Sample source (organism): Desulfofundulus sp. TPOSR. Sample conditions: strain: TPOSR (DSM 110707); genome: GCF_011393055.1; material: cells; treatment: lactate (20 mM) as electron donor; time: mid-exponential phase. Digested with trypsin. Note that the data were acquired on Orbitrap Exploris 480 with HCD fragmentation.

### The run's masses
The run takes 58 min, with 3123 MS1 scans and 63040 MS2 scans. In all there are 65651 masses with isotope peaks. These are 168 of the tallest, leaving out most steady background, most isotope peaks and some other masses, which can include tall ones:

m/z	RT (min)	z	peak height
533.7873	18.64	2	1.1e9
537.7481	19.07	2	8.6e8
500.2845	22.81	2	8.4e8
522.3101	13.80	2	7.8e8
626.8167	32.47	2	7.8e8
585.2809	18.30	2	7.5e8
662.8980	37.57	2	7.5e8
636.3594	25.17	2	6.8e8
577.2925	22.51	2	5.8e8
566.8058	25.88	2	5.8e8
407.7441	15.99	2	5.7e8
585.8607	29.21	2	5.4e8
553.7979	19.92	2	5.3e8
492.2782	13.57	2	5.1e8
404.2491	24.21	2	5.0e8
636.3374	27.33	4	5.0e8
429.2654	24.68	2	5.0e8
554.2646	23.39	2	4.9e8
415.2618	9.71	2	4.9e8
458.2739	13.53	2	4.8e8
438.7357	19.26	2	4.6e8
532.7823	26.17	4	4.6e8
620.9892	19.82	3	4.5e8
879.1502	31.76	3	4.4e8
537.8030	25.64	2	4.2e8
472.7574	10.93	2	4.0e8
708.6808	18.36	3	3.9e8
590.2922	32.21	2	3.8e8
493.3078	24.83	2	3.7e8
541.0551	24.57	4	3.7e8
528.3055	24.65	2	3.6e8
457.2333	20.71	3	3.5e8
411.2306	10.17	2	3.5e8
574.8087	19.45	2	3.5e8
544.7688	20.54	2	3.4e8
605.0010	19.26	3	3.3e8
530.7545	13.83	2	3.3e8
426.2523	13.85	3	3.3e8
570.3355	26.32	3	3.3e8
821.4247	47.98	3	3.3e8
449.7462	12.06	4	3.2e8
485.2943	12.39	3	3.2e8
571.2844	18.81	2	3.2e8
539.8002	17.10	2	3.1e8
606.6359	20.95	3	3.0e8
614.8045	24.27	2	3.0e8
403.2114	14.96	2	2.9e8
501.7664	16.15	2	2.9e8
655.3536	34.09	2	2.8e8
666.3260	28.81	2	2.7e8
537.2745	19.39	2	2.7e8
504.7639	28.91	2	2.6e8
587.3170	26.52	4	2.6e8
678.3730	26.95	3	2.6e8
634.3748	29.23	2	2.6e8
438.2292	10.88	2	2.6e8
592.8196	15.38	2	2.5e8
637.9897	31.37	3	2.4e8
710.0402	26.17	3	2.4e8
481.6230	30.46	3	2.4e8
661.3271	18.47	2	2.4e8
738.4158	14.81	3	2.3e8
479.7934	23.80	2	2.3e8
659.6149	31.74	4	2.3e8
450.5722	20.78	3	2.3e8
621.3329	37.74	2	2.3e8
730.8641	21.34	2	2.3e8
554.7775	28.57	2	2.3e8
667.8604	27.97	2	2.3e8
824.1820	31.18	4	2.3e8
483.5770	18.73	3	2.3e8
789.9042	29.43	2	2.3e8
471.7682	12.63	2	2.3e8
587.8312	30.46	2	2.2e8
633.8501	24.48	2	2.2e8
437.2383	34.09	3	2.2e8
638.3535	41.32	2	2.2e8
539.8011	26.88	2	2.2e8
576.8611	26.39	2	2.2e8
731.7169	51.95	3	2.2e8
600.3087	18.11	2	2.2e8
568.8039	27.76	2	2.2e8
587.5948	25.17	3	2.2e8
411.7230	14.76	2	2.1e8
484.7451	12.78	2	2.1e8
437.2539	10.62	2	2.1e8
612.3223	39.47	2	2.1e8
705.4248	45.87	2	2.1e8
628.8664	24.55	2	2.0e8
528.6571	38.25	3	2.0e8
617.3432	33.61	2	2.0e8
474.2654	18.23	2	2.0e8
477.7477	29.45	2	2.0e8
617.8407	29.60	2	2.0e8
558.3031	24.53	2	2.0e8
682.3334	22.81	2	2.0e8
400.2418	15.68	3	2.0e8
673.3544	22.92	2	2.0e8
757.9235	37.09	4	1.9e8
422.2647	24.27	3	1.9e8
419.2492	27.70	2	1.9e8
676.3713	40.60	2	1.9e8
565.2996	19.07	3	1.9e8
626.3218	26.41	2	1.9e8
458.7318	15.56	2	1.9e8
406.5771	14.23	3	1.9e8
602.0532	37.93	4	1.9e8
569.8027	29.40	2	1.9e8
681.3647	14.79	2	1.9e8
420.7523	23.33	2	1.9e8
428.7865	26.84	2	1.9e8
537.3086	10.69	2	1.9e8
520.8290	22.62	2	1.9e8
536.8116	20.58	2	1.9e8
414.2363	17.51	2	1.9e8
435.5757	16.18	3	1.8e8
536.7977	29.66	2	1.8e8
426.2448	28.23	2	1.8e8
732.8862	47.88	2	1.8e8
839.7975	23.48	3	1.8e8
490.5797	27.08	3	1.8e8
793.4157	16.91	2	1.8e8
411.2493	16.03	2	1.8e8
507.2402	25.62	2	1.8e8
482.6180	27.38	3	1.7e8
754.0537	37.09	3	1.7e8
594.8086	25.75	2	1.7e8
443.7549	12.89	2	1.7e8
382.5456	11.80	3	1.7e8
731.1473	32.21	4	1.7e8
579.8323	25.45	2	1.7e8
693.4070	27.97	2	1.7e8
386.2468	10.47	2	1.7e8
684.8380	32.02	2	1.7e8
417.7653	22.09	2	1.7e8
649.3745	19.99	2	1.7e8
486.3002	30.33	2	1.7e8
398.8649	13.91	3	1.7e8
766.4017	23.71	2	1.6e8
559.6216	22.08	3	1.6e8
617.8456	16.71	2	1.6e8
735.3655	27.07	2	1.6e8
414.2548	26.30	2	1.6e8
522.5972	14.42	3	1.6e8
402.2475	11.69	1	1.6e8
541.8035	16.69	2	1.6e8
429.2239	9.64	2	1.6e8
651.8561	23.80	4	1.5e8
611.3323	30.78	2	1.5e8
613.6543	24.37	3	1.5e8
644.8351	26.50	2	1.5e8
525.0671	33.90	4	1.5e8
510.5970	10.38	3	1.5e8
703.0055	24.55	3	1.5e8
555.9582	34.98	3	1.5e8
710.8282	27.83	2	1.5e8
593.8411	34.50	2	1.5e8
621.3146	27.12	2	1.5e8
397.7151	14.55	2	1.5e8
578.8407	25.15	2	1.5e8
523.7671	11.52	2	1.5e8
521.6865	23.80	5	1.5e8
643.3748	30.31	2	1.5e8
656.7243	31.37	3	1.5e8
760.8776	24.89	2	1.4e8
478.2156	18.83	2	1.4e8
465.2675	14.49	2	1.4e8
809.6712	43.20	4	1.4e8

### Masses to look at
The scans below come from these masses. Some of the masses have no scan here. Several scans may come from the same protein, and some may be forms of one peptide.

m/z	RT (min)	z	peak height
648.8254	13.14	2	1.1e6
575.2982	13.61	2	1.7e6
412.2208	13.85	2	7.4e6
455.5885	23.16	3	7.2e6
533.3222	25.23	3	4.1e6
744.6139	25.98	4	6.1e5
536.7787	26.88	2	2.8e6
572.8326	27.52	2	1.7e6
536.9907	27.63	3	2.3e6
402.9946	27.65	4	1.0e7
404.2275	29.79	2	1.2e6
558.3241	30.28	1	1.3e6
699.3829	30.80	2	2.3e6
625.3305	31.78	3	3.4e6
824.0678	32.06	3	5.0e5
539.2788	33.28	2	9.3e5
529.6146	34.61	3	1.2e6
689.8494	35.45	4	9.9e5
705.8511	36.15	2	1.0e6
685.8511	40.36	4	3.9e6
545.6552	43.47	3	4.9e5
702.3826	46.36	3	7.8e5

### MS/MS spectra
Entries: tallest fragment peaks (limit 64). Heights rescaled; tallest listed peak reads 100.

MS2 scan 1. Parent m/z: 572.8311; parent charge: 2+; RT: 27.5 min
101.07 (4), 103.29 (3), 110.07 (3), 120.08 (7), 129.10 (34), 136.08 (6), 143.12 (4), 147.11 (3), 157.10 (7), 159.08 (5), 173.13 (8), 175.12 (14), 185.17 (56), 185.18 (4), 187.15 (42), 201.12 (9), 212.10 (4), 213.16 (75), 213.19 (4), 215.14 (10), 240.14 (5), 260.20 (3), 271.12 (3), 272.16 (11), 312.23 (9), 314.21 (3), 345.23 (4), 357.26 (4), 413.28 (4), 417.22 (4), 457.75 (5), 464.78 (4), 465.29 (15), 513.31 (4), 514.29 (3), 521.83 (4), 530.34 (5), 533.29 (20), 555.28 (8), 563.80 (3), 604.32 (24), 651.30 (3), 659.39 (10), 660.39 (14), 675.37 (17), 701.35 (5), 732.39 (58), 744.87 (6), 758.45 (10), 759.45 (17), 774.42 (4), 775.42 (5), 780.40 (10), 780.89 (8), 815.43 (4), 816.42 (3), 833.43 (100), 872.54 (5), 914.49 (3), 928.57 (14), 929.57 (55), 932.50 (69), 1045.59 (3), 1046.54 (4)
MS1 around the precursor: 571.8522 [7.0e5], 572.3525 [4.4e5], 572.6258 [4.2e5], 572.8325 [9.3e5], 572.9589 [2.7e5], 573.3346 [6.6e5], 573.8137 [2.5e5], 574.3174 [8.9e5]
Proposed sequence: VLVTGAAGMLGR (confident, 99%)
Source protein: dTDP-4-dehydrorhamnose reductase (SAMN02745219_01295, A0A1M6EVD6, Desulfofundulus thermosubterraneus)
Fragment matches:
m/z 159.08: int TG
m/z 173.13: int VT-CO
m/z 175.12: y1
m/z 185.17: a2
m/z 201.12: int VT
m/z 213.16: b2
m/z 312.23: b3
m/z 314.21: int LVT
m/z 345.23: y3
m/z 413.28: b4
m/z 417.22: y9++
m/z 457.75: y10-H2O++
m/z 514.29: y11-H2O++
m/z 533.29: y5
m/z 604.32: y6
m/z 675.37: y7
m/z 732.39: y8
m/z 815.43: y9-H2O
m/z 833.43: y9
m/z 914.49: y10-H2O
m/z 932.50: y10
m/z 1045.59: y11

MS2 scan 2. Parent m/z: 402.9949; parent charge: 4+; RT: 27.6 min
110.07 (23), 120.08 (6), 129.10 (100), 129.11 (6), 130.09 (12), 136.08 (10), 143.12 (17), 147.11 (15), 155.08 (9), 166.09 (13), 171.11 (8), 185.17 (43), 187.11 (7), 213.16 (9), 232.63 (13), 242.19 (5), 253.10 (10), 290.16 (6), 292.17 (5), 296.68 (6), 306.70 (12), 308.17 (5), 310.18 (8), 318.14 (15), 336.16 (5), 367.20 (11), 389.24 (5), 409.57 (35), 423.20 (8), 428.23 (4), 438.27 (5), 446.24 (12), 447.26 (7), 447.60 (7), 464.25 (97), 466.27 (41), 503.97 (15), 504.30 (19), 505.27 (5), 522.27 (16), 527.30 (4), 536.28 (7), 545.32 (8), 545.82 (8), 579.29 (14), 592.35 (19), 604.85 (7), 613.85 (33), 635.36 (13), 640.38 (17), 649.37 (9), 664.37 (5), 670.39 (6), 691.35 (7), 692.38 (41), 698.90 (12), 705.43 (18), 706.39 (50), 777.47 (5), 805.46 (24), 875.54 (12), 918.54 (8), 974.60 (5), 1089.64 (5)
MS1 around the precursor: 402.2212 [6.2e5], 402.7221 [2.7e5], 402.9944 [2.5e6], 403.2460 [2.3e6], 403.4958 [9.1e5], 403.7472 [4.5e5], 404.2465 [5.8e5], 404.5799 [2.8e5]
Proposed sequence: VLGLHDVGLLKPGYK (confident, 99%)
Source protein: 5-methylthioadenosine/S-adenosylhomocysteine deaminase (mtaD, A0A1M6EJ89, Desulfofundulus thermosubterraneus)
Fragment matches:
m/z 110.07: immonium H
m/z 129.10: y1-H2O
m/z 130.09: y1-NH3
m/z 136.08: immonium Y
m/z 143.12: int LG-CO
m/z 147.11: y1
m/z 155.08: int PG
m/z 171.11: int LG
m/z 185.17: a2
m/z 213.16: b2
m/z 232.63: y4++
m/z 242.19: a3
m/z 253.10: int HD
m/z 292.17: y2-H2O
m/z 296.68: y5++
m/z 308.17: int GLH
m/z 310.18: y2
m/z 318.14: int PGY
m/z 367.20: y3
m/z 409.57: y11+++
m/z 423.20: int GLHD
m/z 438.27: y8++
m/z 446.24: y4-H2O
m/z 447.26: y12+++
m/z 464.25: y4
m/z 466.27: y13+++
m/z 503.97: y14+++
m/z 504.30: y14+++ iso1
m/z 545.32: y10++
m/z 545.82: y10++ iso1
m/z 592.35: y5
m/z 604.85: y11-H2O++
m/z 613.85: y11++
m/z 635.36: b6
m/z 670.39: y12++
m/z 698.90: y13++
m/z 705.43: y6
m/z 875.54: y8
m/z 974.60: y9
m/z 1089.64: y10

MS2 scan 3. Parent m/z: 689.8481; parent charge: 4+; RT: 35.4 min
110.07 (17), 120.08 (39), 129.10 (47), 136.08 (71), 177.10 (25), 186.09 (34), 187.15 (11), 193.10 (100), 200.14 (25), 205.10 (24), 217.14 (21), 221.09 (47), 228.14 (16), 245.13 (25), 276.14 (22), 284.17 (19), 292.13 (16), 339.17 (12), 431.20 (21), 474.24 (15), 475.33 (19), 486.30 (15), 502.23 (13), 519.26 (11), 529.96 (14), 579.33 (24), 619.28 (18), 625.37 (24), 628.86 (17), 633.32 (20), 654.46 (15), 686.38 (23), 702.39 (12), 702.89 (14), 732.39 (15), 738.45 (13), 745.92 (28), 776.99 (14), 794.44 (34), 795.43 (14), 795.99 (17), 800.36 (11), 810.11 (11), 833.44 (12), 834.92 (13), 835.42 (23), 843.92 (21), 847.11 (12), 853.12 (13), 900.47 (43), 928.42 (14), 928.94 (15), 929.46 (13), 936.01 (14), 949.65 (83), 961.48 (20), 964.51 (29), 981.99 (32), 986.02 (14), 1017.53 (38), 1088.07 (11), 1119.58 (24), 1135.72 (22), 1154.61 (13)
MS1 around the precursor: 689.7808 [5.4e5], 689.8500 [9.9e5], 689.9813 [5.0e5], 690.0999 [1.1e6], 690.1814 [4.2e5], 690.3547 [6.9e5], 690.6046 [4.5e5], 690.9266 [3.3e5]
Proposed sequence: GYANLGFAYLQM[+15.9949]EKTDEAIEVLHK (fairly confident, 90%)
Source protein: Tetratricopeptide repeat-containing protein (SAMN02745219_00875, A0A1M6DA09, Desulfofundulus thermosubterraneus)
Fragment matches:
m/z 110.07: immonium H
m/z 120.08: immonium F
m/z 129.10: y1-H2O
m/z 136.08: immonium Y
m/z 193.10: a2
m/z 221.09: b2
m/z 276.14: int GFA
m/z 284.17: y2
m/z 292.13: b3
m/z 502.23: b5-NH3
m/z 519.26: b5
m/z 625.37: y5
m/z 738.45: y6
m/z 834.92: y14-H2O++
m/z 835.42: y14-NH3++
m/z 843.92: y14++
m/z 900.47: y15++
m/z 981.99: y16++
m/z 1017.53: y17++
m/z 1119.58: y19++
m/z 1154.61: y10

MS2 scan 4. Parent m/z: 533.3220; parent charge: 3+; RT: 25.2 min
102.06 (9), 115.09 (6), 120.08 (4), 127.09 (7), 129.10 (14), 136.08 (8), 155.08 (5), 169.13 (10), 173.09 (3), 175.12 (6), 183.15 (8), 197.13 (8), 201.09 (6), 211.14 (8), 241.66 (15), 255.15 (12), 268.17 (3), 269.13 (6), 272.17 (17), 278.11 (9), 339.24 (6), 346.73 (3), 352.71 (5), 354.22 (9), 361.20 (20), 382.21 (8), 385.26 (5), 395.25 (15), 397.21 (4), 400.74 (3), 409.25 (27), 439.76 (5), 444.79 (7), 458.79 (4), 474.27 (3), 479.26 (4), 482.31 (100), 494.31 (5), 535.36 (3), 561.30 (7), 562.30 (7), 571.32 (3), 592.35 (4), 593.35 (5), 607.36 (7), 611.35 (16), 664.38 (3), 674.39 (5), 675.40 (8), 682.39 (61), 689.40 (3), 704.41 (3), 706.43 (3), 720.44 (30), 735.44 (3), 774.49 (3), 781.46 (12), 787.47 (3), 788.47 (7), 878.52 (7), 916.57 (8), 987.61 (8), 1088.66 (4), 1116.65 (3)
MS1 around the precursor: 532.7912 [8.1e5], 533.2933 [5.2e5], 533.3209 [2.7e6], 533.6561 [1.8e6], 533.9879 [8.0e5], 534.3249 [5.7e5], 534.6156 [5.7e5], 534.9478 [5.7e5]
Proposed sequence: GPNIKPLPVAEPLPR (confident, 99%)
Source protein: Aconitase (SAMN02745219_01632, A0A1M6G4Z4, Desulfofundulus thermosubterraneus)
Fragment matches:
m/z 102.06: immonium E
m/z 127.09: a2
m/z 155.08: b2
m/z 169.13: int PV-CO
m/z 173.09: int AE-CO
m/z 175.12: y1
m/z 183.15: int PL-CO
m/z 197.13: int PV
m/z 201.09: int AE
m/z 211.14: int PL
m/z 241.66: y4++
m/z 255.15: y2-NH3
m/z 268.17: int PVA
m/z 269.13: b3
m/z 272.17: y2
m/z 339.24: int IKP
m/z 354.22: a4
m/z 382.21: b4
m/z 385.26: y3
m/z 397.21: int PVAE
m/z 400.74: b8-NH3++
m/z 409.25: b8++
m/z 439.76: y8++
m/z 458.79: b9++
m/z 482.31: y4
m/z 494.31: b10++
m/z 593.35: y5-H2O
m/z 607.36: b6
m/z 611.35: y5
m/z 664.38: y6-H2O
m/z 682.39: y6
m/z 720.44: b7
m/z 781.46: y7
m/z 878.52: y8
m/z 916.57: b9
m/z 987.61: b10
m/z 1088.66: y10
m/z 1116.65: b11

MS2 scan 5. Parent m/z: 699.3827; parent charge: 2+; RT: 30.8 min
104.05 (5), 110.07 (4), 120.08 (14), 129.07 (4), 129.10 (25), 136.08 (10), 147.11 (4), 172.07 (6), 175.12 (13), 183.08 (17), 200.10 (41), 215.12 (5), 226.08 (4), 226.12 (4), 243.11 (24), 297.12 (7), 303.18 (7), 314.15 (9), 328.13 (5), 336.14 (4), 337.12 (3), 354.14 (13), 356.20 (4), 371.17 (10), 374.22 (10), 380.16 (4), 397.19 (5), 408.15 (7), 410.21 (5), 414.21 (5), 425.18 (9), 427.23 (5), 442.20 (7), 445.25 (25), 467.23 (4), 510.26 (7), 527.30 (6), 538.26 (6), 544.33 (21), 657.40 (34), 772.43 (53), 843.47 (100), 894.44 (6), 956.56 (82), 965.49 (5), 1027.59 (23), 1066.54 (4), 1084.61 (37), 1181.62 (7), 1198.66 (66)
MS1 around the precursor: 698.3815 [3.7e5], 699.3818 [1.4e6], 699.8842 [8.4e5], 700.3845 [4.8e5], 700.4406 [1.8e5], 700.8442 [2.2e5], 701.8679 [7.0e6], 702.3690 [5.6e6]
Proposed sequence: AQNGALADLVAAGAR (confident, 99%)
Source protein: Aconitase (SAMN02745219_01632, A0A1M6G4Z4, Desulfofundulus thermosubterraneus)
Fragment matches:
m/z 129.07: int GA
m/z 172.07: int NG
m/z 175.12: y1
m/z 183.08: b2-NH3
m/z 200.10: b2
m/z 215.12: int QN-CO
m/z 243.11: int QN
m/z 297.12: b3-NH3
m/z 303.18: y3
m/z 314.15: b3
m/z 354.14: b4-NH3
m/z 356.20: int NGAL
m/z 371.17: b4
m/z 374.22: y4
m/z 414.21: a5
m/z 425.18: b5-NH3
m/z 442.20: b5
m/z 445.25: y5
m/z 527.30: y6-NH3
m/z 538.26: b6-NH3
m/z 544.33: y6
m/z 657.40: y7
m/z 772.43: y8
m/z 843.47: y9
m/z 956.56: y10
m/z 1027.59: y11
m/z 1084.61: y12
m/z 1181.62: y13-NH3
m/z 1198.66: y13

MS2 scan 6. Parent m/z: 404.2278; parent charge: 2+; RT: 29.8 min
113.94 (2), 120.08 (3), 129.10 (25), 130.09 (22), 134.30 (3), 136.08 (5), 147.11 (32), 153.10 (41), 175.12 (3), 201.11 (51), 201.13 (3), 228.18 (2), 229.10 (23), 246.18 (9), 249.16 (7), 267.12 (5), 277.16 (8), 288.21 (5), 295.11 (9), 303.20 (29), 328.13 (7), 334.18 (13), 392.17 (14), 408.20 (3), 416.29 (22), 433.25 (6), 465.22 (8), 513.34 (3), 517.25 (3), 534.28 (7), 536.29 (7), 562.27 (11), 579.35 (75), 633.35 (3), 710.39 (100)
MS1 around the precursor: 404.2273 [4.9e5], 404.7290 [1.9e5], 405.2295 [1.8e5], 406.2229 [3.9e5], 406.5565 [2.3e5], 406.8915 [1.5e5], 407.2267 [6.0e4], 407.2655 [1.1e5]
Proposed sequence: PMYLGVK (confident, 99%)
Source protein: Aconitase (SAMN02745219_01632, A0A1M6G4Z4, Desulfofundulus thermosubterraneus)
Fragment matches:
m/z 129.10: y1-H2O
m/z 130.09: y1-NH3
m/z 136.08: immonium Y
m/z 147.11: y1
m/z 201.11: a2
m/z 229.10: b2
m/z 246.18: y2
m/z 249.16: int YL-CO
m/z 267.12: int MY-CO
m/z 277.16: int YL
m/z 295.11: int MY
m/z 303.20: y3
m/z 334.18: int YLG
m/z 392.17: b3
m/z 408.20: int MYL
m/z 416.29: y4
m/z 433.25: int YLGV
m/z 465.22: int MYLG
m/z 534.28: a5
m/z 562.27: b5
m/z 579.35: y5
m/z 710.39: y6

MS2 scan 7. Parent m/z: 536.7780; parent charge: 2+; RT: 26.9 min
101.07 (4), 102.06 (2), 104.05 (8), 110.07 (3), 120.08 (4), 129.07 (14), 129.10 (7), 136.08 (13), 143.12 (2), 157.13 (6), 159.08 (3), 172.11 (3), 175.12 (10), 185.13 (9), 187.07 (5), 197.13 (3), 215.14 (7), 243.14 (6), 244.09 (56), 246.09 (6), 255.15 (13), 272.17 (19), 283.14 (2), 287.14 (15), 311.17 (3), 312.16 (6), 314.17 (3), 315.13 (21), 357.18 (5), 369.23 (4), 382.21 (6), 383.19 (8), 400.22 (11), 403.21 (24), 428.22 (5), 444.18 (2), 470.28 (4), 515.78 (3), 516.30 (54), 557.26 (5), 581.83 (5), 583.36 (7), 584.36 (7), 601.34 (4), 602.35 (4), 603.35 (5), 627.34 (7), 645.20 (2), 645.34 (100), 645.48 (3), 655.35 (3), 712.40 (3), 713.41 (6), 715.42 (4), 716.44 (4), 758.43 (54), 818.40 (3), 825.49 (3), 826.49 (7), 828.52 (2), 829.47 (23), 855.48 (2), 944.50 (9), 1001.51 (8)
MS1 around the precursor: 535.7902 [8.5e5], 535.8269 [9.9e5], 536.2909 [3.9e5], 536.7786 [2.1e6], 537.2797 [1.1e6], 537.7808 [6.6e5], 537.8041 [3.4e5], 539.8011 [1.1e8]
Proposed sequence: not identified

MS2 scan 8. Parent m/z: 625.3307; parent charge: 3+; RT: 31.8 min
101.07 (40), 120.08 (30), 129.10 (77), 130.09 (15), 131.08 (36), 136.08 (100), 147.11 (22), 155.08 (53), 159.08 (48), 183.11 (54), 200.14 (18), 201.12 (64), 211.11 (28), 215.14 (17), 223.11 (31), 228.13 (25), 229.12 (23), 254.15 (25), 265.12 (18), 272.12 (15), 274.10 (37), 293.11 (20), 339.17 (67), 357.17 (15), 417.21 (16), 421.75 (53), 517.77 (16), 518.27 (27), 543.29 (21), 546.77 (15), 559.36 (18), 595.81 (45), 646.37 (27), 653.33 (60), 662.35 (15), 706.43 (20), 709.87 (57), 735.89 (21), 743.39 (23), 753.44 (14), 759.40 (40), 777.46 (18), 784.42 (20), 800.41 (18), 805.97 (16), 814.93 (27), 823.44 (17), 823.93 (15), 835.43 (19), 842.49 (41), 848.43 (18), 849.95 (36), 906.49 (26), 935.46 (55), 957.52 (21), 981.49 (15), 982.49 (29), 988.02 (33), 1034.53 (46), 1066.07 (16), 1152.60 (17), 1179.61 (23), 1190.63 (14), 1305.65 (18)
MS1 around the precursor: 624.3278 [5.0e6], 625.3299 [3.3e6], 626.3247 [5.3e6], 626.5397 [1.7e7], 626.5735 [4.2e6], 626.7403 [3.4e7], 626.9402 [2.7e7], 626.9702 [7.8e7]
Proposed sequence: EVQVIDGVVSWTREEK (confident, 99%)
Source protein: Uncharacterized protein (GFC01_11820, A0A6N7IS86, Desulfofundulus thermobenzoicus)
Fragment matches:
m/z 101.07: immonium Q
m/z 129.10: y1-H2O
m/z 130.09: y1-NH3
m/z 147.11: y1
m/z 201.12: a2
m/z 211.11: b2-H2O
m/z 229.12: b2
m/z 272.12: int DGV
m/z 339.17: b3-H2O
m/z 517.77: y8++
m/z 543.29: y4-H2O
m/z 595.81: y10++
m/z 653.33: y11++
m/z 662.35: y5
m/z 709.87: y12++
m/z 759.40: y13++
m/z 814.93: y14-NH3++
m/z 823.44: y14++
m/z 848.43: y6
m/z 935.46: y7
m/z 1034.53: y8
m/z 1190.63: y10
m/z 1305.65: y11

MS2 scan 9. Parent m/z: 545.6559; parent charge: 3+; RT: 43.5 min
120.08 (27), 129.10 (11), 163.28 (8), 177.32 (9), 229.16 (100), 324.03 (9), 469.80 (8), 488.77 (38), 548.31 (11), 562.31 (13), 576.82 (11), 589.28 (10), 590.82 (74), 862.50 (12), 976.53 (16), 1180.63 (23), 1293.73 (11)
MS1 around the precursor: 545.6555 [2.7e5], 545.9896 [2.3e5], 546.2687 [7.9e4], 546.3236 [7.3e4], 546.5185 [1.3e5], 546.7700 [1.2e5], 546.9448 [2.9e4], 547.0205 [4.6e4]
Proposed sequence: IHRDNLINFGILPI (leaning, 70%); or IHRDNLINFGILPL (doubtful, 20%)
Source protein: Aconitase (SAMN02745219_01632, A0A1M6G4Z4, Desulfofundulus thermosubterraneus)
Fragment matches (best match):
m/z 120.08: immonium F
m/z 229.16: y2
m/z 488.77: b8++
m/z 562.31: b9++
m/z 590.82: b10++
m/z 862.50: b7
m/z 976.53: b8
m/z 1180.63: b10

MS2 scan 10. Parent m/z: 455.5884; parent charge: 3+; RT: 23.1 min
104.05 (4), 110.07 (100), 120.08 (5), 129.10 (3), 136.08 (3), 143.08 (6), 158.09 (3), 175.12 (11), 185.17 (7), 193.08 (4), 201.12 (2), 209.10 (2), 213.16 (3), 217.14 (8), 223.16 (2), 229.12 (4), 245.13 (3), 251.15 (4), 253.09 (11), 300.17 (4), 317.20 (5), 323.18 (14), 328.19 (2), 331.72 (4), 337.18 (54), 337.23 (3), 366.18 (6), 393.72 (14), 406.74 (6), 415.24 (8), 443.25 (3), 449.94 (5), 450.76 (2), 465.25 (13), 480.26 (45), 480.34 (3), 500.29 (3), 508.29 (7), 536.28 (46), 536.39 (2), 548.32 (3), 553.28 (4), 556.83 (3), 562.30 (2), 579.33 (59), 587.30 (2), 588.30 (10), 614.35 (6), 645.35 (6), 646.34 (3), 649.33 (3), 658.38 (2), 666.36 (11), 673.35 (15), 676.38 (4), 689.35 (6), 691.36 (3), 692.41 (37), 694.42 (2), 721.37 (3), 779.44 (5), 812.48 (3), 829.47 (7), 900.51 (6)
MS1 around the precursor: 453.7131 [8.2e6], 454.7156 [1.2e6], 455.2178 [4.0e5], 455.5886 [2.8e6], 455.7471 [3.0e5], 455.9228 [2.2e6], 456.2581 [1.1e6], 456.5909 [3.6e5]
Proposed sequence: HDLVAHLVYAAR (confident, 99%)
Source protein: 5-methylthioadenosine/S-adenosylhomocysteine deaminase (mtaD, A0A1M6EJ89, Desulfofundulus thermosubterraneus)
Fragment matches:
m/z 110.07: immonium H
m/z 136.08: immonium Y
m/z 143.08: int AA
m/z 158.09: y1-NH3
m/z 175.12: y1
m/z 185.17: int LV-CO
m/z 201.12: int DL-CO
m/z 209.10: int AH
m/z 213.16: int LV
m/z 223.16: int HL-CO
m/z 229.12: int DL
m/z 251.15: int HL
m/z 253.09: b2
m/z 300.17: y3-NH3
m/z 317.20: y3
m/z 328.19: int DLV
m/z 337.18: b6++
m/z 366.18: b3
m/z 393.72: b7++
m/z 415.24: y7++
m/z 443.25: b8++
m/z 450.76: y8++
m/z 465.25: b4
m/z 480.26: y4
m/z 500.29: y9++
m/z 508.29: a5
m/z 536.28: b5
m/z 548.32: y10-NH3++
m/z 556.83: y10++
m/z 562.30: y5-NH3
m/z 579.33: y5
m/z 614.35: y11++
m/z 645.35: a6
m/z 673.35: b6
m/z 692.41: y6
m/z 829.47: y7
m/z 900.51: y8

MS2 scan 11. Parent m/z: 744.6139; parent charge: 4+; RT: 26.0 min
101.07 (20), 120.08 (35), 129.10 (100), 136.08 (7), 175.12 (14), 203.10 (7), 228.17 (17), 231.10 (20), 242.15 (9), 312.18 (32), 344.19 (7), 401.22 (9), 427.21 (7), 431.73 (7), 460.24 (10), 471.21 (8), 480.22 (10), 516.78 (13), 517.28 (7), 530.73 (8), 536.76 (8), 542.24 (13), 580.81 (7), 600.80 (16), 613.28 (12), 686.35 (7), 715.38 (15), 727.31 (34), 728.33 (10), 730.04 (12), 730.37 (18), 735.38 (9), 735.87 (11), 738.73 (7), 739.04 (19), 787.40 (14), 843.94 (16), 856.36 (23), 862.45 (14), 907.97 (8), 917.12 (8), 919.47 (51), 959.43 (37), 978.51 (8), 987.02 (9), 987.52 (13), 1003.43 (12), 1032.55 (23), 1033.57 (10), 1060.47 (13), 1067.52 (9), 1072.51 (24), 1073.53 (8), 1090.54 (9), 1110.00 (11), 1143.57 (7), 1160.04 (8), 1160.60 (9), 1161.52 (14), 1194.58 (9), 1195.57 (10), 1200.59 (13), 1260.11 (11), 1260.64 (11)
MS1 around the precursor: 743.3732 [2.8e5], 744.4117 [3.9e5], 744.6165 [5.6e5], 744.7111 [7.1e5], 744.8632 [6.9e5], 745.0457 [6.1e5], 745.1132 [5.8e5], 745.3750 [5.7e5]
Proposed sequence: VKTELSVSYVDHNTLQTGFENADDHR (confident, 99%)
Source protein: Aconitase (SAMN02745219_01632, A0A1M6G4Z4, Desulfofundulus thermosubterraneus)
Fragment matches:
m/z 101.07: immonium Q
m/z 120.08: immonium F
m/z 136.08: immonium Y
m/z 175.12: y1
m/z 228.17: b2
m/z 312.18: y2
m/z 344.19: int TEL
m/z 427.21: y3
m/z 530.73: y9++
m/z 542.24: y4
m/z 613.28: y5
m/z 727.31: y6
m/z 787.40: b14++
m/z 843.94: b15++
m/z 856.36: y7
m/z 907.97: b16++
m/z 978.51: b18-NH3++
m/z 987.02: b18++
m/z 987.52: b18++ iso1
m/z 1003.43: y8
m/z 1060.47: y9
m/z 1110.00: y19++
m/z 1161.52: y10

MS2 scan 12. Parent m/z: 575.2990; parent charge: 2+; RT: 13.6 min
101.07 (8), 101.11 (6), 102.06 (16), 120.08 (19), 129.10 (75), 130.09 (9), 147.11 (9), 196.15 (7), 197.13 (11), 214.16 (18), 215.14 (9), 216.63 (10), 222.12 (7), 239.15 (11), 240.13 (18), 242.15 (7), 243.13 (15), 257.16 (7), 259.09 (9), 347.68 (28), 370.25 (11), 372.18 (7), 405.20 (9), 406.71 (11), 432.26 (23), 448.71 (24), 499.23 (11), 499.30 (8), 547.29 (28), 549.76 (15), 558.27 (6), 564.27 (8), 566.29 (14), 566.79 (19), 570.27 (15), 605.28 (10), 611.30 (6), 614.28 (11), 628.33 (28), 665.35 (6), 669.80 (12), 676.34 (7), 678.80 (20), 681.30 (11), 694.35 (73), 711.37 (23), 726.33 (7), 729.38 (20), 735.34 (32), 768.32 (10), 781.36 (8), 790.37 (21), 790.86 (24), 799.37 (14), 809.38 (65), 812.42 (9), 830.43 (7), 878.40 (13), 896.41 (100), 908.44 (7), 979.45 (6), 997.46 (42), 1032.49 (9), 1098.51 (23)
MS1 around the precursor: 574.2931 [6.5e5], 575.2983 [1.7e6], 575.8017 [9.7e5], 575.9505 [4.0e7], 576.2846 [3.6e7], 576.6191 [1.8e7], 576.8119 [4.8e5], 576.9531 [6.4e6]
Proposed sequence: QINLHMHEK (leaning, 80%); or QLNLHMHEK (doubtful, 10%)
Source protein: Uncharacterized protein (GFC01_11820, A0A6N7IS86, Desulfofundulus thermobenzoicus)
Fragment matches (best match):
m/z 101.07: a1
m/z 101.11: immonium K
m/z 102.06: immonium E
m/z 129.10: y1-H2O
m/z 130.09: y1-NH3
m/z 147.11: y1
m/z 214.16: a2
m/z 242.15: b2
m/z 566.29: precursor-H2O++
m/z 566.79: precursor-NH3++
m/z 681.30: y5
m/z 908.44: y7
Looks chimeric with: KQIEETTSDFDREK (3+, m/z 575.95): b2 257.16, b3 370.25, y3 432.26, y4 547.29, b5 628.33, y5 694.35, b6 729.38, y6 809.38, b7 830.43, y7 896.41, y8 997.46, b9 1032.49, y9 1098.51

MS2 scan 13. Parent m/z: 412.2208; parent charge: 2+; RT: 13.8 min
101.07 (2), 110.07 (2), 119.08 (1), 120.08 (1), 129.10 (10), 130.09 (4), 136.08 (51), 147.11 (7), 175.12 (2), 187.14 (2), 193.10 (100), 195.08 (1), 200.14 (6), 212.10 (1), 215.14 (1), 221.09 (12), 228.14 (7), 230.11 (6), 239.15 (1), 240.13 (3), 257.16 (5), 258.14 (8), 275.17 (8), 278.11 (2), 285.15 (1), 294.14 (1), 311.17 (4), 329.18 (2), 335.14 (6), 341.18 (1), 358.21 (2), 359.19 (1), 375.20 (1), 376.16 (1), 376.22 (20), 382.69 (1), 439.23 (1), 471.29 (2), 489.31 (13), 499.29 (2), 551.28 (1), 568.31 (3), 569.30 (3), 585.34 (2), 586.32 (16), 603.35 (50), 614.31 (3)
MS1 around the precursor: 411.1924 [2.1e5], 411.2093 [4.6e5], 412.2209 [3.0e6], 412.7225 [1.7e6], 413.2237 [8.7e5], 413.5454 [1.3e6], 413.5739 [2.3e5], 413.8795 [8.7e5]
Proposed sequence: GYNLTQK (confident, 99%)
Source protein: Aconitase (SAMN02745219_01632, A0A1M6G4Z4, Desulfofundulus thermosubterraneus)
Fragment matches:
m/z 101.07: immonium Q
m/z 129.10: y1-H2O
m/z 130.09: y1-NH3
m/z 136.08: immonium Y
m/z 147.11: y1
m/z 187.14: int LT-CO
m/z 193.10: a2
m/z 200.14: int NL-CO
m/z 212.10: int TQ-H2O
m/z 215.14: int LT
m/z 221.09: b2
m/z 228.14: int NL
m/z 230.11: int TQ
m/z 257.16: y2-H2O
m/z 258.14: y2-NH3
m/z 275.17: y2
m/z 278.11: int YN
m/z 311.17: int NLT-H2O
m/z 329.18: int NLT
m/z 335.14: b3
m/z 358.21: y3-H2O
m/z 359.19: y3-NH3
m/z 375.20: y6-NH3++
m/z 376.22: y3
m/z 471.29: y4-H2O
m/z 489.31: y4
m/z 585.34: y5-H2O
m/z 586.32: y5-NH3
m/z 603.35: y5

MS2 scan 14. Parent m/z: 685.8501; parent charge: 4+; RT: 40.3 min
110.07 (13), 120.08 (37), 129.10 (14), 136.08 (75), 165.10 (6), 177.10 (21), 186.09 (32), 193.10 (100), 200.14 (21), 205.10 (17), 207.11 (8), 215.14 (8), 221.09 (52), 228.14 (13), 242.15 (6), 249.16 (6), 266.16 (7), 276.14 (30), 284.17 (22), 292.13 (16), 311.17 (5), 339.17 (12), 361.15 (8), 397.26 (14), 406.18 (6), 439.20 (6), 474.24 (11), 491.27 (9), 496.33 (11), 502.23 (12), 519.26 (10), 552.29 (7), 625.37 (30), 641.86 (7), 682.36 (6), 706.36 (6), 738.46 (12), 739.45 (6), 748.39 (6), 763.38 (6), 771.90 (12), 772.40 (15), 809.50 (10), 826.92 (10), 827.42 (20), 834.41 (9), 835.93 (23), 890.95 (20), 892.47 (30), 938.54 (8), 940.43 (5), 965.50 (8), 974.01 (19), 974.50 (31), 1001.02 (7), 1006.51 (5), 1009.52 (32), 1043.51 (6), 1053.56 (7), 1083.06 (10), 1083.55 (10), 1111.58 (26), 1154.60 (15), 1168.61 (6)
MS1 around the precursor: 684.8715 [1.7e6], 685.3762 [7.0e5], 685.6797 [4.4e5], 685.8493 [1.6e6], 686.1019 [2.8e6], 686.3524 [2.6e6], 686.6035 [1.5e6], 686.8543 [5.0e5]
Compared with scan 3, the neutral mass is about 15.99 Da lighter. The peaks in common include that scan's b2, b3, b5, y2, y5, y6 and y10. Shifted by that mass, divided by the ion's charge: scan 3's y14++ to 835.93, y15++ to 892.47, y16++ to 974.01, y17++ to 1009.52, y19++ to 1111.58.
Proposed sequence: GYANLGFAYLQMEKTDEAIEVLHK (confident, 99%)
Source protein: Tetratricopeptide repeat-containing protein (SAMN02745219_00875, A0A1M6DA09, Desulfofundulus thermosubterraneus)
Fragment matches:
m/z 110.07: immonium H
m/z 120.08: immonium F
m/z 129.10: y1-H2O
m/z 136.08: immonium Y
m/z 177.10: int GF-CO
m/z 186.09: int AN
m/z 193.10: a2
m/z 200.14: int NL-CO
m/z 205.10: int GF
m/z 221.09: b2
m/z 228.14: int NL
m/z 242.15: int LQ
m/z 266.16: y2-H2O
m/z 276.14: int GFA
m/z 284.17: y2
m/z 292.13: b3
m/z 397.26: y3
m/z 406.18: b4
m/z 439.20: int GFAY
m/z 491.27: a5
m/z 496.33: y4
m/z 502.23: b5-NH3
m/z 519.26: b5
m/z 625.37: y5
m/z 641.86: y11++
m/z 738.46: y6
m/z 763.38: y13-NH3++
m/z 771.90: y13++
m/z 772.40: y13++ iso1
m/z 809.50: y7
m/z 826.92: y14-H2O++
m/z 827.42: y14-NH3++
m/z 835.93: y14++
m/z 892.47: y15++
m/z 938.54: y8
m/z 940.43: b9-NH3
m/z 965.50: y16-NH3++
m/z 974.01: y16++
m/z 974.50: y16++ iso1
m/z 1001.02: y17-NH3++
m/z 1009.52: y17++
m/z 1053.56: y9
m/z 1083.06: y18++
m/z 1111.58: y19++
m/z 1154.60: y10

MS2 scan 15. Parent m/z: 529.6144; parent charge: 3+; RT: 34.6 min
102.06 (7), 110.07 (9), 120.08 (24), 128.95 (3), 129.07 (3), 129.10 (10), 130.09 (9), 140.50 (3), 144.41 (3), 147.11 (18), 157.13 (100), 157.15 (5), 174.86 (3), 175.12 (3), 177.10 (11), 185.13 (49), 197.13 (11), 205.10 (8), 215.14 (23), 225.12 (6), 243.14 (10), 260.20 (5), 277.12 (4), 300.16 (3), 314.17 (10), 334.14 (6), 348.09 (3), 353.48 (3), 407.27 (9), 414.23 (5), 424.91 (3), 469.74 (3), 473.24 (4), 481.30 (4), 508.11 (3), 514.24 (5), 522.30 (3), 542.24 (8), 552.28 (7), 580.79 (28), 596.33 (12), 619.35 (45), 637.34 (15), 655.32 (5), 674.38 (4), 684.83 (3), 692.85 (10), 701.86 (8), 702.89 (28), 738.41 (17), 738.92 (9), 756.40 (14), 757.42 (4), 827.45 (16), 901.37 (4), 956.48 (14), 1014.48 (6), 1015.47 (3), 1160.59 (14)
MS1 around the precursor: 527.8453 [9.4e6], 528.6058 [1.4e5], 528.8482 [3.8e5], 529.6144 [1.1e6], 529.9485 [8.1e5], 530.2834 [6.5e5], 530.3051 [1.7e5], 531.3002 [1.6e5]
Proposed sequence: ALELGFEAHPDFLK (confident, 99%)
Source protein: Tetratricopeptide repeat-containing protein (SAMN02745219_00875, A0A1M6DA09, Desulfofundulus thermosubterraneus)
Fragment matches:
m/z 102.06: immonium E
m/z 110.07: immonium H
m/z 120.08: immonium F
m/z 129.10: y1-H2O
m/z 130.09: y1-NH3
m/z 147.11: y1
m/z 157.13: a2
m/z 177.10: int GF-CO
m/z 185.13: b2
m/z 205.10: int GF
m/z 215.14: int LE-CO
m/z 225.12: int LE-H2O
m/z 243.14: int LE
m/z 260.20: y2
m/z 277.12: int FE
m/z 300.16: int ELG
m/z 314.17: b3
m/z 407.27: y3
m/z 414.23: y7++
m/z 469.74: y8-H2O++
m/z 473.24: int PDFL
m/z 522.30: y4
m/z 552.28: y9++
m/z 580.79: y10++
m/z 619.35: y5
m/z 637.34: y11++
m/z 655.32: b12-H2O++
m/z 692.85: y12-H2O++
m/z 701.86: y12++
m/z 738.41: y6-H2O
m/z 756.40: y6
m/z 827.45: y7
m/z 956.48: y8
m/z 1160.59: y10

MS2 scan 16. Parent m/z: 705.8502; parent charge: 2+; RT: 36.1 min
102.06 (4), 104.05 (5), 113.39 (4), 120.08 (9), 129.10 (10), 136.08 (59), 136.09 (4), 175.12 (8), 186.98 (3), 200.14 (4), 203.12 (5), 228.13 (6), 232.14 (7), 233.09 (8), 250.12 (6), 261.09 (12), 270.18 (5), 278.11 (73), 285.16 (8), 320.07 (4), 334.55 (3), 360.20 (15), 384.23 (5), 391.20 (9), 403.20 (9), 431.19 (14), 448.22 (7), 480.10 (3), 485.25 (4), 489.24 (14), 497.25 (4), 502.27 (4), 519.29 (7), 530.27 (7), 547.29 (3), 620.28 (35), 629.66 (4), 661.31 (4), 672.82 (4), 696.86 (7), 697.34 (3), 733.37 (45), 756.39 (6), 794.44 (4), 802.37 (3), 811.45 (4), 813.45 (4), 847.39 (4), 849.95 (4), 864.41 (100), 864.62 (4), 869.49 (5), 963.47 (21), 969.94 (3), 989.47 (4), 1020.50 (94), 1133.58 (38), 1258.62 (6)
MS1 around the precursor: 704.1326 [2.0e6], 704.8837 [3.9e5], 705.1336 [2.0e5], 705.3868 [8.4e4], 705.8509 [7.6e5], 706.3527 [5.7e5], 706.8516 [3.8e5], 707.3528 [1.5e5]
Proposed sequence: YNLGVMLMEQGR (confident, 99%)
Source protein: Tetratricopeptide repeat-containing protein (SAMN02745219_00875, A0A1M6DA09, Desulfofundulus thermosubterraneus)
Fragment matches:
m/z 102.06: immonium E
m/z 104.05: immonium M
m/z 136.08: immonium Y
m/z 175.12: y1
m/z 200.14: int NL-CO
m/z 228.13: int NL
m/z 232.14: y2
m/z 250.12: a2
m/z 261.09: b2-NH3
m/z 270.18: int LGV
m/z 278.11: b2
m/z 285.16: int NLG
m/z 360.20: y3
m/z 384.23: int NLGV
m/z 391.20: b3
m/z 431.19: b4-NH3
m/z 448.22: b4
m/z 489.24: y4
m/z 519.29: a5
m/z 530.27: b5-NH3
m/z 547.29: b5
m/z 620.28: y5
m/z 661.31: b6-NH3
m/z 696.86: precursor-H2O++
m/z 697.34: precursor-NH3++
m/z 733.37: y6
m/z 847.39: y7-NH3
m/z 864.41: y7
m/z 963.47: y8
m/z 1020.50: y9
m/z 1133.58: y10

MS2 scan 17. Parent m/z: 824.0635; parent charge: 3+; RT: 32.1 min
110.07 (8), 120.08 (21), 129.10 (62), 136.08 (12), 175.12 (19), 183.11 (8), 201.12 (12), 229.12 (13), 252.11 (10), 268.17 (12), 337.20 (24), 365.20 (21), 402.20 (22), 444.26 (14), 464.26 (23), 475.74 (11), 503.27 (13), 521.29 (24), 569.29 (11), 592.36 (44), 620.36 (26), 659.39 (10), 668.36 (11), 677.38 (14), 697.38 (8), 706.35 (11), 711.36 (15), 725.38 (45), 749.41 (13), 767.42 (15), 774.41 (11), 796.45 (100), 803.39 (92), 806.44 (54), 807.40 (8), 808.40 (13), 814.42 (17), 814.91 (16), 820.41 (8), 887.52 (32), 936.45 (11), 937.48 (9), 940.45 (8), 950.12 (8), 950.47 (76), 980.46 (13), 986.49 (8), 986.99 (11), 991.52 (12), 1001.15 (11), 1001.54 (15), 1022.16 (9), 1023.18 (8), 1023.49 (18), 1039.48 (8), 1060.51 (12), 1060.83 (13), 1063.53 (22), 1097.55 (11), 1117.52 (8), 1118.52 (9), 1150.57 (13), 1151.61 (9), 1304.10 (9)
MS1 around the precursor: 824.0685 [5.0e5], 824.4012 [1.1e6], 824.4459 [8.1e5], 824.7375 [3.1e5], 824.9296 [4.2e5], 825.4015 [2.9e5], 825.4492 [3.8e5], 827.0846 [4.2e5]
Proposed sequence: ATITNMGAETGATTSIFPSDEVTR (fairly confident, 90%)
Source protein: Aconitase (SAMN02745219_01632, A0A1M6G4Z4, Desulfofundulus thermosubterraneus)
Fragment matches:
m/z 120.08: immonium F
m/z 175.12: y1
m/z 268.17: b3-H2O
m/z 402.20: y7++
m/z 475.74: y8++
m/z 706.35: y6
m/z 803.39: y7
m/z 950.47: y8
m/z 1118.52: b12
m/z 1150.57: y10

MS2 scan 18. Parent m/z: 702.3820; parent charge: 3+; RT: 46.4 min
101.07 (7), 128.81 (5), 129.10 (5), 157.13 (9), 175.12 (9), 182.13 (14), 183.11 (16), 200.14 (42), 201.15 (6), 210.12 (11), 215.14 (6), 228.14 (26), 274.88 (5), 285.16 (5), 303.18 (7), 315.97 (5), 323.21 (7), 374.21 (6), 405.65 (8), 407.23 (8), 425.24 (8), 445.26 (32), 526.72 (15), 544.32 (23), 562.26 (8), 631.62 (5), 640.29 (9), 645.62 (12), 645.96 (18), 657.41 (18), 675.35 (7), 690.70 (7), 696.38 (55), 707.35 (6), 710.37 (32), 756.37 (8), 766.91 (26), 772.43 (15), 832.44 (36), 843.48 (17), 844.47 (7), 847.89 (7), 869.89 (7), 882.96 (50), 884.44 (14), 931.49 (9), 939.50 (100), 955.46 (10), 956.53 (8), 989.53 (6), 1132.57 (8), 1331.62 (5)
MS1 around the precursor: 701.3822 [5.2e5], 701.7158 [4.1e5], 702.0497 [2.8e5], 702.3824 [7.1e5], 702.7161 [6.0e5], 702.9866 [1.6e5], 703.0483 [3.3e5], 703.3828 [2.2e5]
Proposed sequence: QVYAMLAQNGALADLVAAGAR at M+2 (fairly confident, 85%); or QVYAMLAQN[+0.9840]GALADLVAAGAR at M+1 (doubtful, 5%)
Source protein: Aconitase (SAMN02745219_01632, A0A1M6G4Z4, Desulfofundulus thermosubterraneus)
Fragment matches (best match):
m/z 101.07: a1
m/z 175.12: y1
m/z 200.14: a2
m/z 210.12: b2-H2O
m/z 228.14: b2
m/z 303.18: y3
m/z 374.21: y4
m/z 445.26: y5
m/z 544.32: y6
m/z 657.41: y7
m/z 772.43: y8
m/z 843.48: y9

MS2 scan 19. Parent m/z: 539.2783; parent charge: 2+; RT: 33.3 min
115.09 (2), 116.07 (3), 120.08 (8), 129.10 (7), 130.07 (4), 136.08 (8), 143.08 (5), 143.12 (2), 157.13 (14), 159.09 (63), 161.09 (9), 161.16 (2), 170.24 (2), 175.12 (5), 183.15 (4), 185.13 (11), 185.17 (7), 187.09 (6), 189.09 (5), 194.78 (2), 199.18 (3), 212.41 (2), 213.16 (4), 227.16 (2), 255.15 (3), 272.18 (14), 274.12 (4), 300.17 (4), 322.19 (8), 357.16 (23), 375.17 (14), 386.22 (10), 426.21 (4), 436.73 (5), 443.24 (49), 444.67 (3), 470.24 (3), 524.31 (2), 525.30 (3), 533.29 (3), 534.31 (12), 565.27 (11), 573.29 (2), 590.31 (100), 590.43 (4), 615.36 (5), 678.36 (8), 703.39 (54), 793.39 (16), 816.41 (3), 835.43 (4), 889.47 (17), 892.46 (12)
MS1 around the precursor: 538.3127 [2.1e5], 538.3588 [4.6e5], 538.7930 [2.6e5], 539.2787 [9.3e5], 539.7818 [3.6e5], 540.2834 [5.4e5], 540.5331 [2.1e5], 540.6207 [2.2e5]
Proposed sequence: TSWLFGPGGR (confident, 99%)
Source protein: dTDP-4-dehydrorhamnose reductase (SAMN02745219_01295, A0A1M6EVD6, Desulfofundulus thermosubterraneus)
Fragment matches:
m/z 120.08: immonium F
m/z 159.09: immonium W
m/z 161.09: a2
m/z 175.12: y1
m/z 189.09: b2
m/z 272.18: int WL-CO
m/z 274.12: int SW
m/z 300.17: int WL
m/z 357.16: b3-H2O
m/z 375.17: b3
m/z 386.22: y4
m/z 426.21: y5-NH3
m/z 436.73: y8-NH3++
m/z 443.24: y5
m/z 470.24: b4-H2O
m/z 573.29: y6-NH3
m/z 590.31: y6
m/z 703.39: y7
m/z 889.47: y8

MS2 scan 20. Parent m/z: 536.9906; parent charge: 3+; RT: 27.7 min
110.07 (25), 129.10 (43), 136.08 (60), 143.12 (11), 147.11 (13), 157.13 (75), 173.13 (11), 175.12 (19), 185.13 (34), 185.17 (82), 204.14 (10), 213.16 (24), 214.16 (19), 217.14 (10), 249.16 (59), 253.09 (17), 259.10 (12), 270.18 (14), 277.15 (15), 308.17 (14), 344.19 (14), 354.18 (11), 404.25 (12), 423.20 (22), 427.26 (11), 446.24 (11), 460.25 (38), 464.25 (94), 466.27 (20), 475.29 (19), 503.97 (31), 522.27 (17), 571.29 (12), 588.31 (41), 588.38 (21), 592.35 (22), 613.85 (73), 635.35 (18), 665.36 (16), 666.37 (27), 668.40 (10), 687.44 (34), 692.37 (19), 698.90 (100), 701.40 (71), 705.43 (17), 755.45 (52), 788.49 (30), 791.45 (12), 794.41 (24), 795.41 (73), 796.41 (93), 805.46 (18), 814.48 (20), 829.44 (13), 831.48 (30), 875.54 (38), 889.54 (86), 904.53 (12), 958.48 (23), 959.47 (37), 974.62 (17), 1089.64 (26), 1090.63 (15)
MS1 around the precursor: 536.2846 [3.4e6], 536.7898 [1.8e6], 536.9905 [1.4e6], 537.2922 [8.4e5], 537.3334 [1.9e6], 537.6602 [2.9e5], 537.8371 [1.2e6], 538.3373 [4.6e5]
Same neutral mass as scan 2, in a different charge state and at about the same time. Recurring here: scan 2's y6, y8, y9, y10, y11++, y13++, y13+++ and y14+++.
Proposed sequence: VLGLHDVGLLKPGYK (confident, 99%)
Source protein: 5-methylthioadenosine/S-adenosylhomocysteine deaminase (mtaD, A0A1M6EJ89, Desulfofundulus thermosubterraneus)
Fragment matches:
m/z 110.07: immonium H
m/z 129.10: y1-H2O
m/z 136.08: immonium Y
m/z 147.11: y1
m/z 185.17: a2
m/z 213.16: b2
m/z 270.18: b3
m/z 308.17: int GLH
m/z 423.20: int GLHD
m/z 464.25: y4
m/z 466.27: y13+++
m/z 503.97: y14+++
m/z 592.35: y5
m/z 613.85: y11++
m/z 635.35: b6
m/z 698.90: y13++
m/z 705.43: y6
m/z 755.45: y14++
m/z 791.45: b8
m/z 875.54: y8
m/z 904.53: b9
m/z 974.62: y9
m/z 1089.64: y10

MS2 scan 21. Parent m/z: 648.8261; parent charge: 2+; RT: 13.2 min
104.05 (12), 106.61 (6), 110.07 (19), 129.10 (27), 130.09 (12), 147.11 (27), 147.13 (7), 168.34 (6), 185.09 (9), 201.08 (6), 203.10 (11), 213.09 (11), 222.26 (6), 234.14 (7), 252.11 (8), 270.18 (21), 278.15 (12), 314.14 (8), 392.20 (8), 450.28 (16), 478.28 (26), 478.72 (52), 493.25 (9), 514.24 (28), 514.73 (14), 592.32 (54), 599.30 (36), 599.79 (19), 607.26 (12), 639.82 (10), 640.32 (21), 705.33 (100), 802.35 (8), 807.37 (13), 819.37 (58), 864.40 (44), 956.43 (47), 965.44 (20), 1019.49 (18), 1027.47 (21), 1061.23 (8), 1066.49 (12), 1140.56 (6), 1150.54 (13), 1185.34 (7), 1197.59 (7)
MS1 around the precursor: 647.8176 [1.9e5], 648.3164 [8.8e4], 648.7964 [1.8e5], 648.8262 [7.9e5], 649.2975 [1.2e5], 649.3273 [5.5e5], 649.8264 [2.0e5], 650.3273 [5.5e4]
Proposed sequence: VGIAHNPESNMK (confident, 99%)
Source protein: 5-methylthioadenosine/S-adenosylhomocysteine deaminase (mtaD, A0A1M6EJ89, Desulfofundulus thermosubterraneus)
Fragment matches:
m/z 104.05: immonium M
m/z 110.07: immonium H
m/z 129.10: a2
m/z 130.09: y1-NH3
m/z 147.11: y1
m/z 252.11: int HN
m/z 270.18: b3
m/z 278.15: y2
m/z 314.14: int PES
m/z 392.20: y3
m/z 450.28: a5
m/z 478.28: b5
m/z 478.72: y8++
m/z 514.24: y9++
m/z 592.32: b6
m/z 599.30: y11++
m/z 639.82: precursor-H2O++
m/z 640.32: precursor-NH3++
m/z 705.33: y6
m/z 802.35: y7-NH3
m/z 819.37: y7
m/z 956.43: y8
m/z 1019.49: b10
m/z 1027.47: y9
m/z 1140.56: y10
m/z 1150.54: b11
m/z 1197.59: y11

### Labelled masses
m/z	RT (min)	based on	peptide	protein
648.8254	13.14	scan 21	VGIAHNPESNMK	mtaD
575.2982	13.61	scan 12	QINLHMHEK (I or L uncertain)	Uncharacterized protein (A0A6N7IS86)
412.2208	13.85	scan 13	GYNLTQK	Aconitase (A0A1M6G4Z4)
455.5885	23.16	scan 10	HDLVAHLVYAAR	mtaD
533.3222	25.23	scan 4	GPNIKPLPVAEPLPR	Aconitase (A0A1M6G4Z4)
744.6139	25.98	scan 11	VKTELSVSYVDHNTLQTGFENADDHR	Aconitase (A0A1M6G4Z4)
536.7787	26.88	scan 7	unknown	-
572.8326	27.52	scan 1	VLVTGAAGMLGR	dTDP-4-dehydrorhamnose reductase (A0A1M6EVD6)
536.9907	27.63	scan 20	VLGLHDVGLLKPGYK	mtaD
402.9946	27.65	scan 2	VLGLHDVGLLKPGYK	mtaD
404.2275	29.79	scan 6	PMYLGVK	Aconitase (A0A1M6G4Z4)
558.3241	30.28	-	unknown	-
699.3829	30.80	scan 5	AQNGALADLVAAGAR	Aconitase (A0A1M6G4Z4)
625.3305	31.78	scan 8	EVQVIDGVVSWTREEK	Uncharacterized protein (A0A6N7IS86)
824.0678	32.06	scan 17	ATITNMGAETGATTSIFPSDEVTR	Aconitase (A0A1M6G4Z4)
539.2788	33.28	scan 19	TSWLFGPGGR	dTDP-4-dehydrorhamnose reductase (A0A1M6EVD6)
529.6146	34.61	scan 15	ALELGFEAHPDFLK	Tetratricopeptide repeat-containing protein (A0A1M6DA09)
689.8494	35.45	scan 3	GYANLGFAYLQM[+15.9949]EKTDEAIEVLHK	Tetratricopeptide repeat-containing protein (A0A1M6DA09)
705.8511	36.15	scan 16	YNLGVMLMEQGR	Tetratricopeptide repeat-containing protein (A0A1M6DA09)
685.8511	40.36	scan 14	GYANLGFAYLQMEKTDEAIEVLHK	Tetratricopeptide repeat-containing protein (A0A1M6DA09)
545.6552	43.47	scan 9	IHRDNLINFGILPI (I or L uncertain)	Aconitase (A0A1M6G4Z4)
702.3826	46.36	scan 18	QVYAMLAQNGALADLVAAGAR at M+2	Aconitase (A0A1M6G4Z4)

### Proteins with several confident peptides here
- Scans 1 and 19: 2 peptides of dTDP-4-dehydrorhamnose reductase (SAMN02745219_01295, A0A1M6EVD6, Desulfofundulus thermosubterraneus). These scans cover residues 5-16 and 150-159 of its 285 residues.
- Scans 2, 10, 20 and 21: 3 peptides of 5-methylthioadenosine/S-adenosylhomocysteine deaminase (mtaD, A0A1M6EJ89, Desulfofundulus thermosubterraneus). These scans cover residues 266-277, 347-361 and 378-389 of its 433 residues.
- Scans 3, 14, 15 and 16: 3 peptides of Tetratricopeptide repeat-containing protein (SAMN02745219_00875, A0A1M6DA09, Desulfofundulus thermosubterraneus). These scans cover residues 29-40, 95-118 and 187-200 of its 208 residues.
- Scans 4, 5, 6, 9, 11, 13, 17 and 18: 8 peptides of Aconitase (SAMN02745219_01632, A0A1M6G4Z4, Desulfofundulus thermosubterraneus). These scans cover residues 2-8, 54-79, 208-231, 331-351, 449-463, 542-548 and 558-571 of its 640 residues.
- Scans 8 and 12: 2 peptides of Uncharacterized protein (GFC01_11820, A0A6N7IS86, Desulfofundulus thermobenzoicus). These scans cover residues 12-27 and 92-100 of its 107 residues.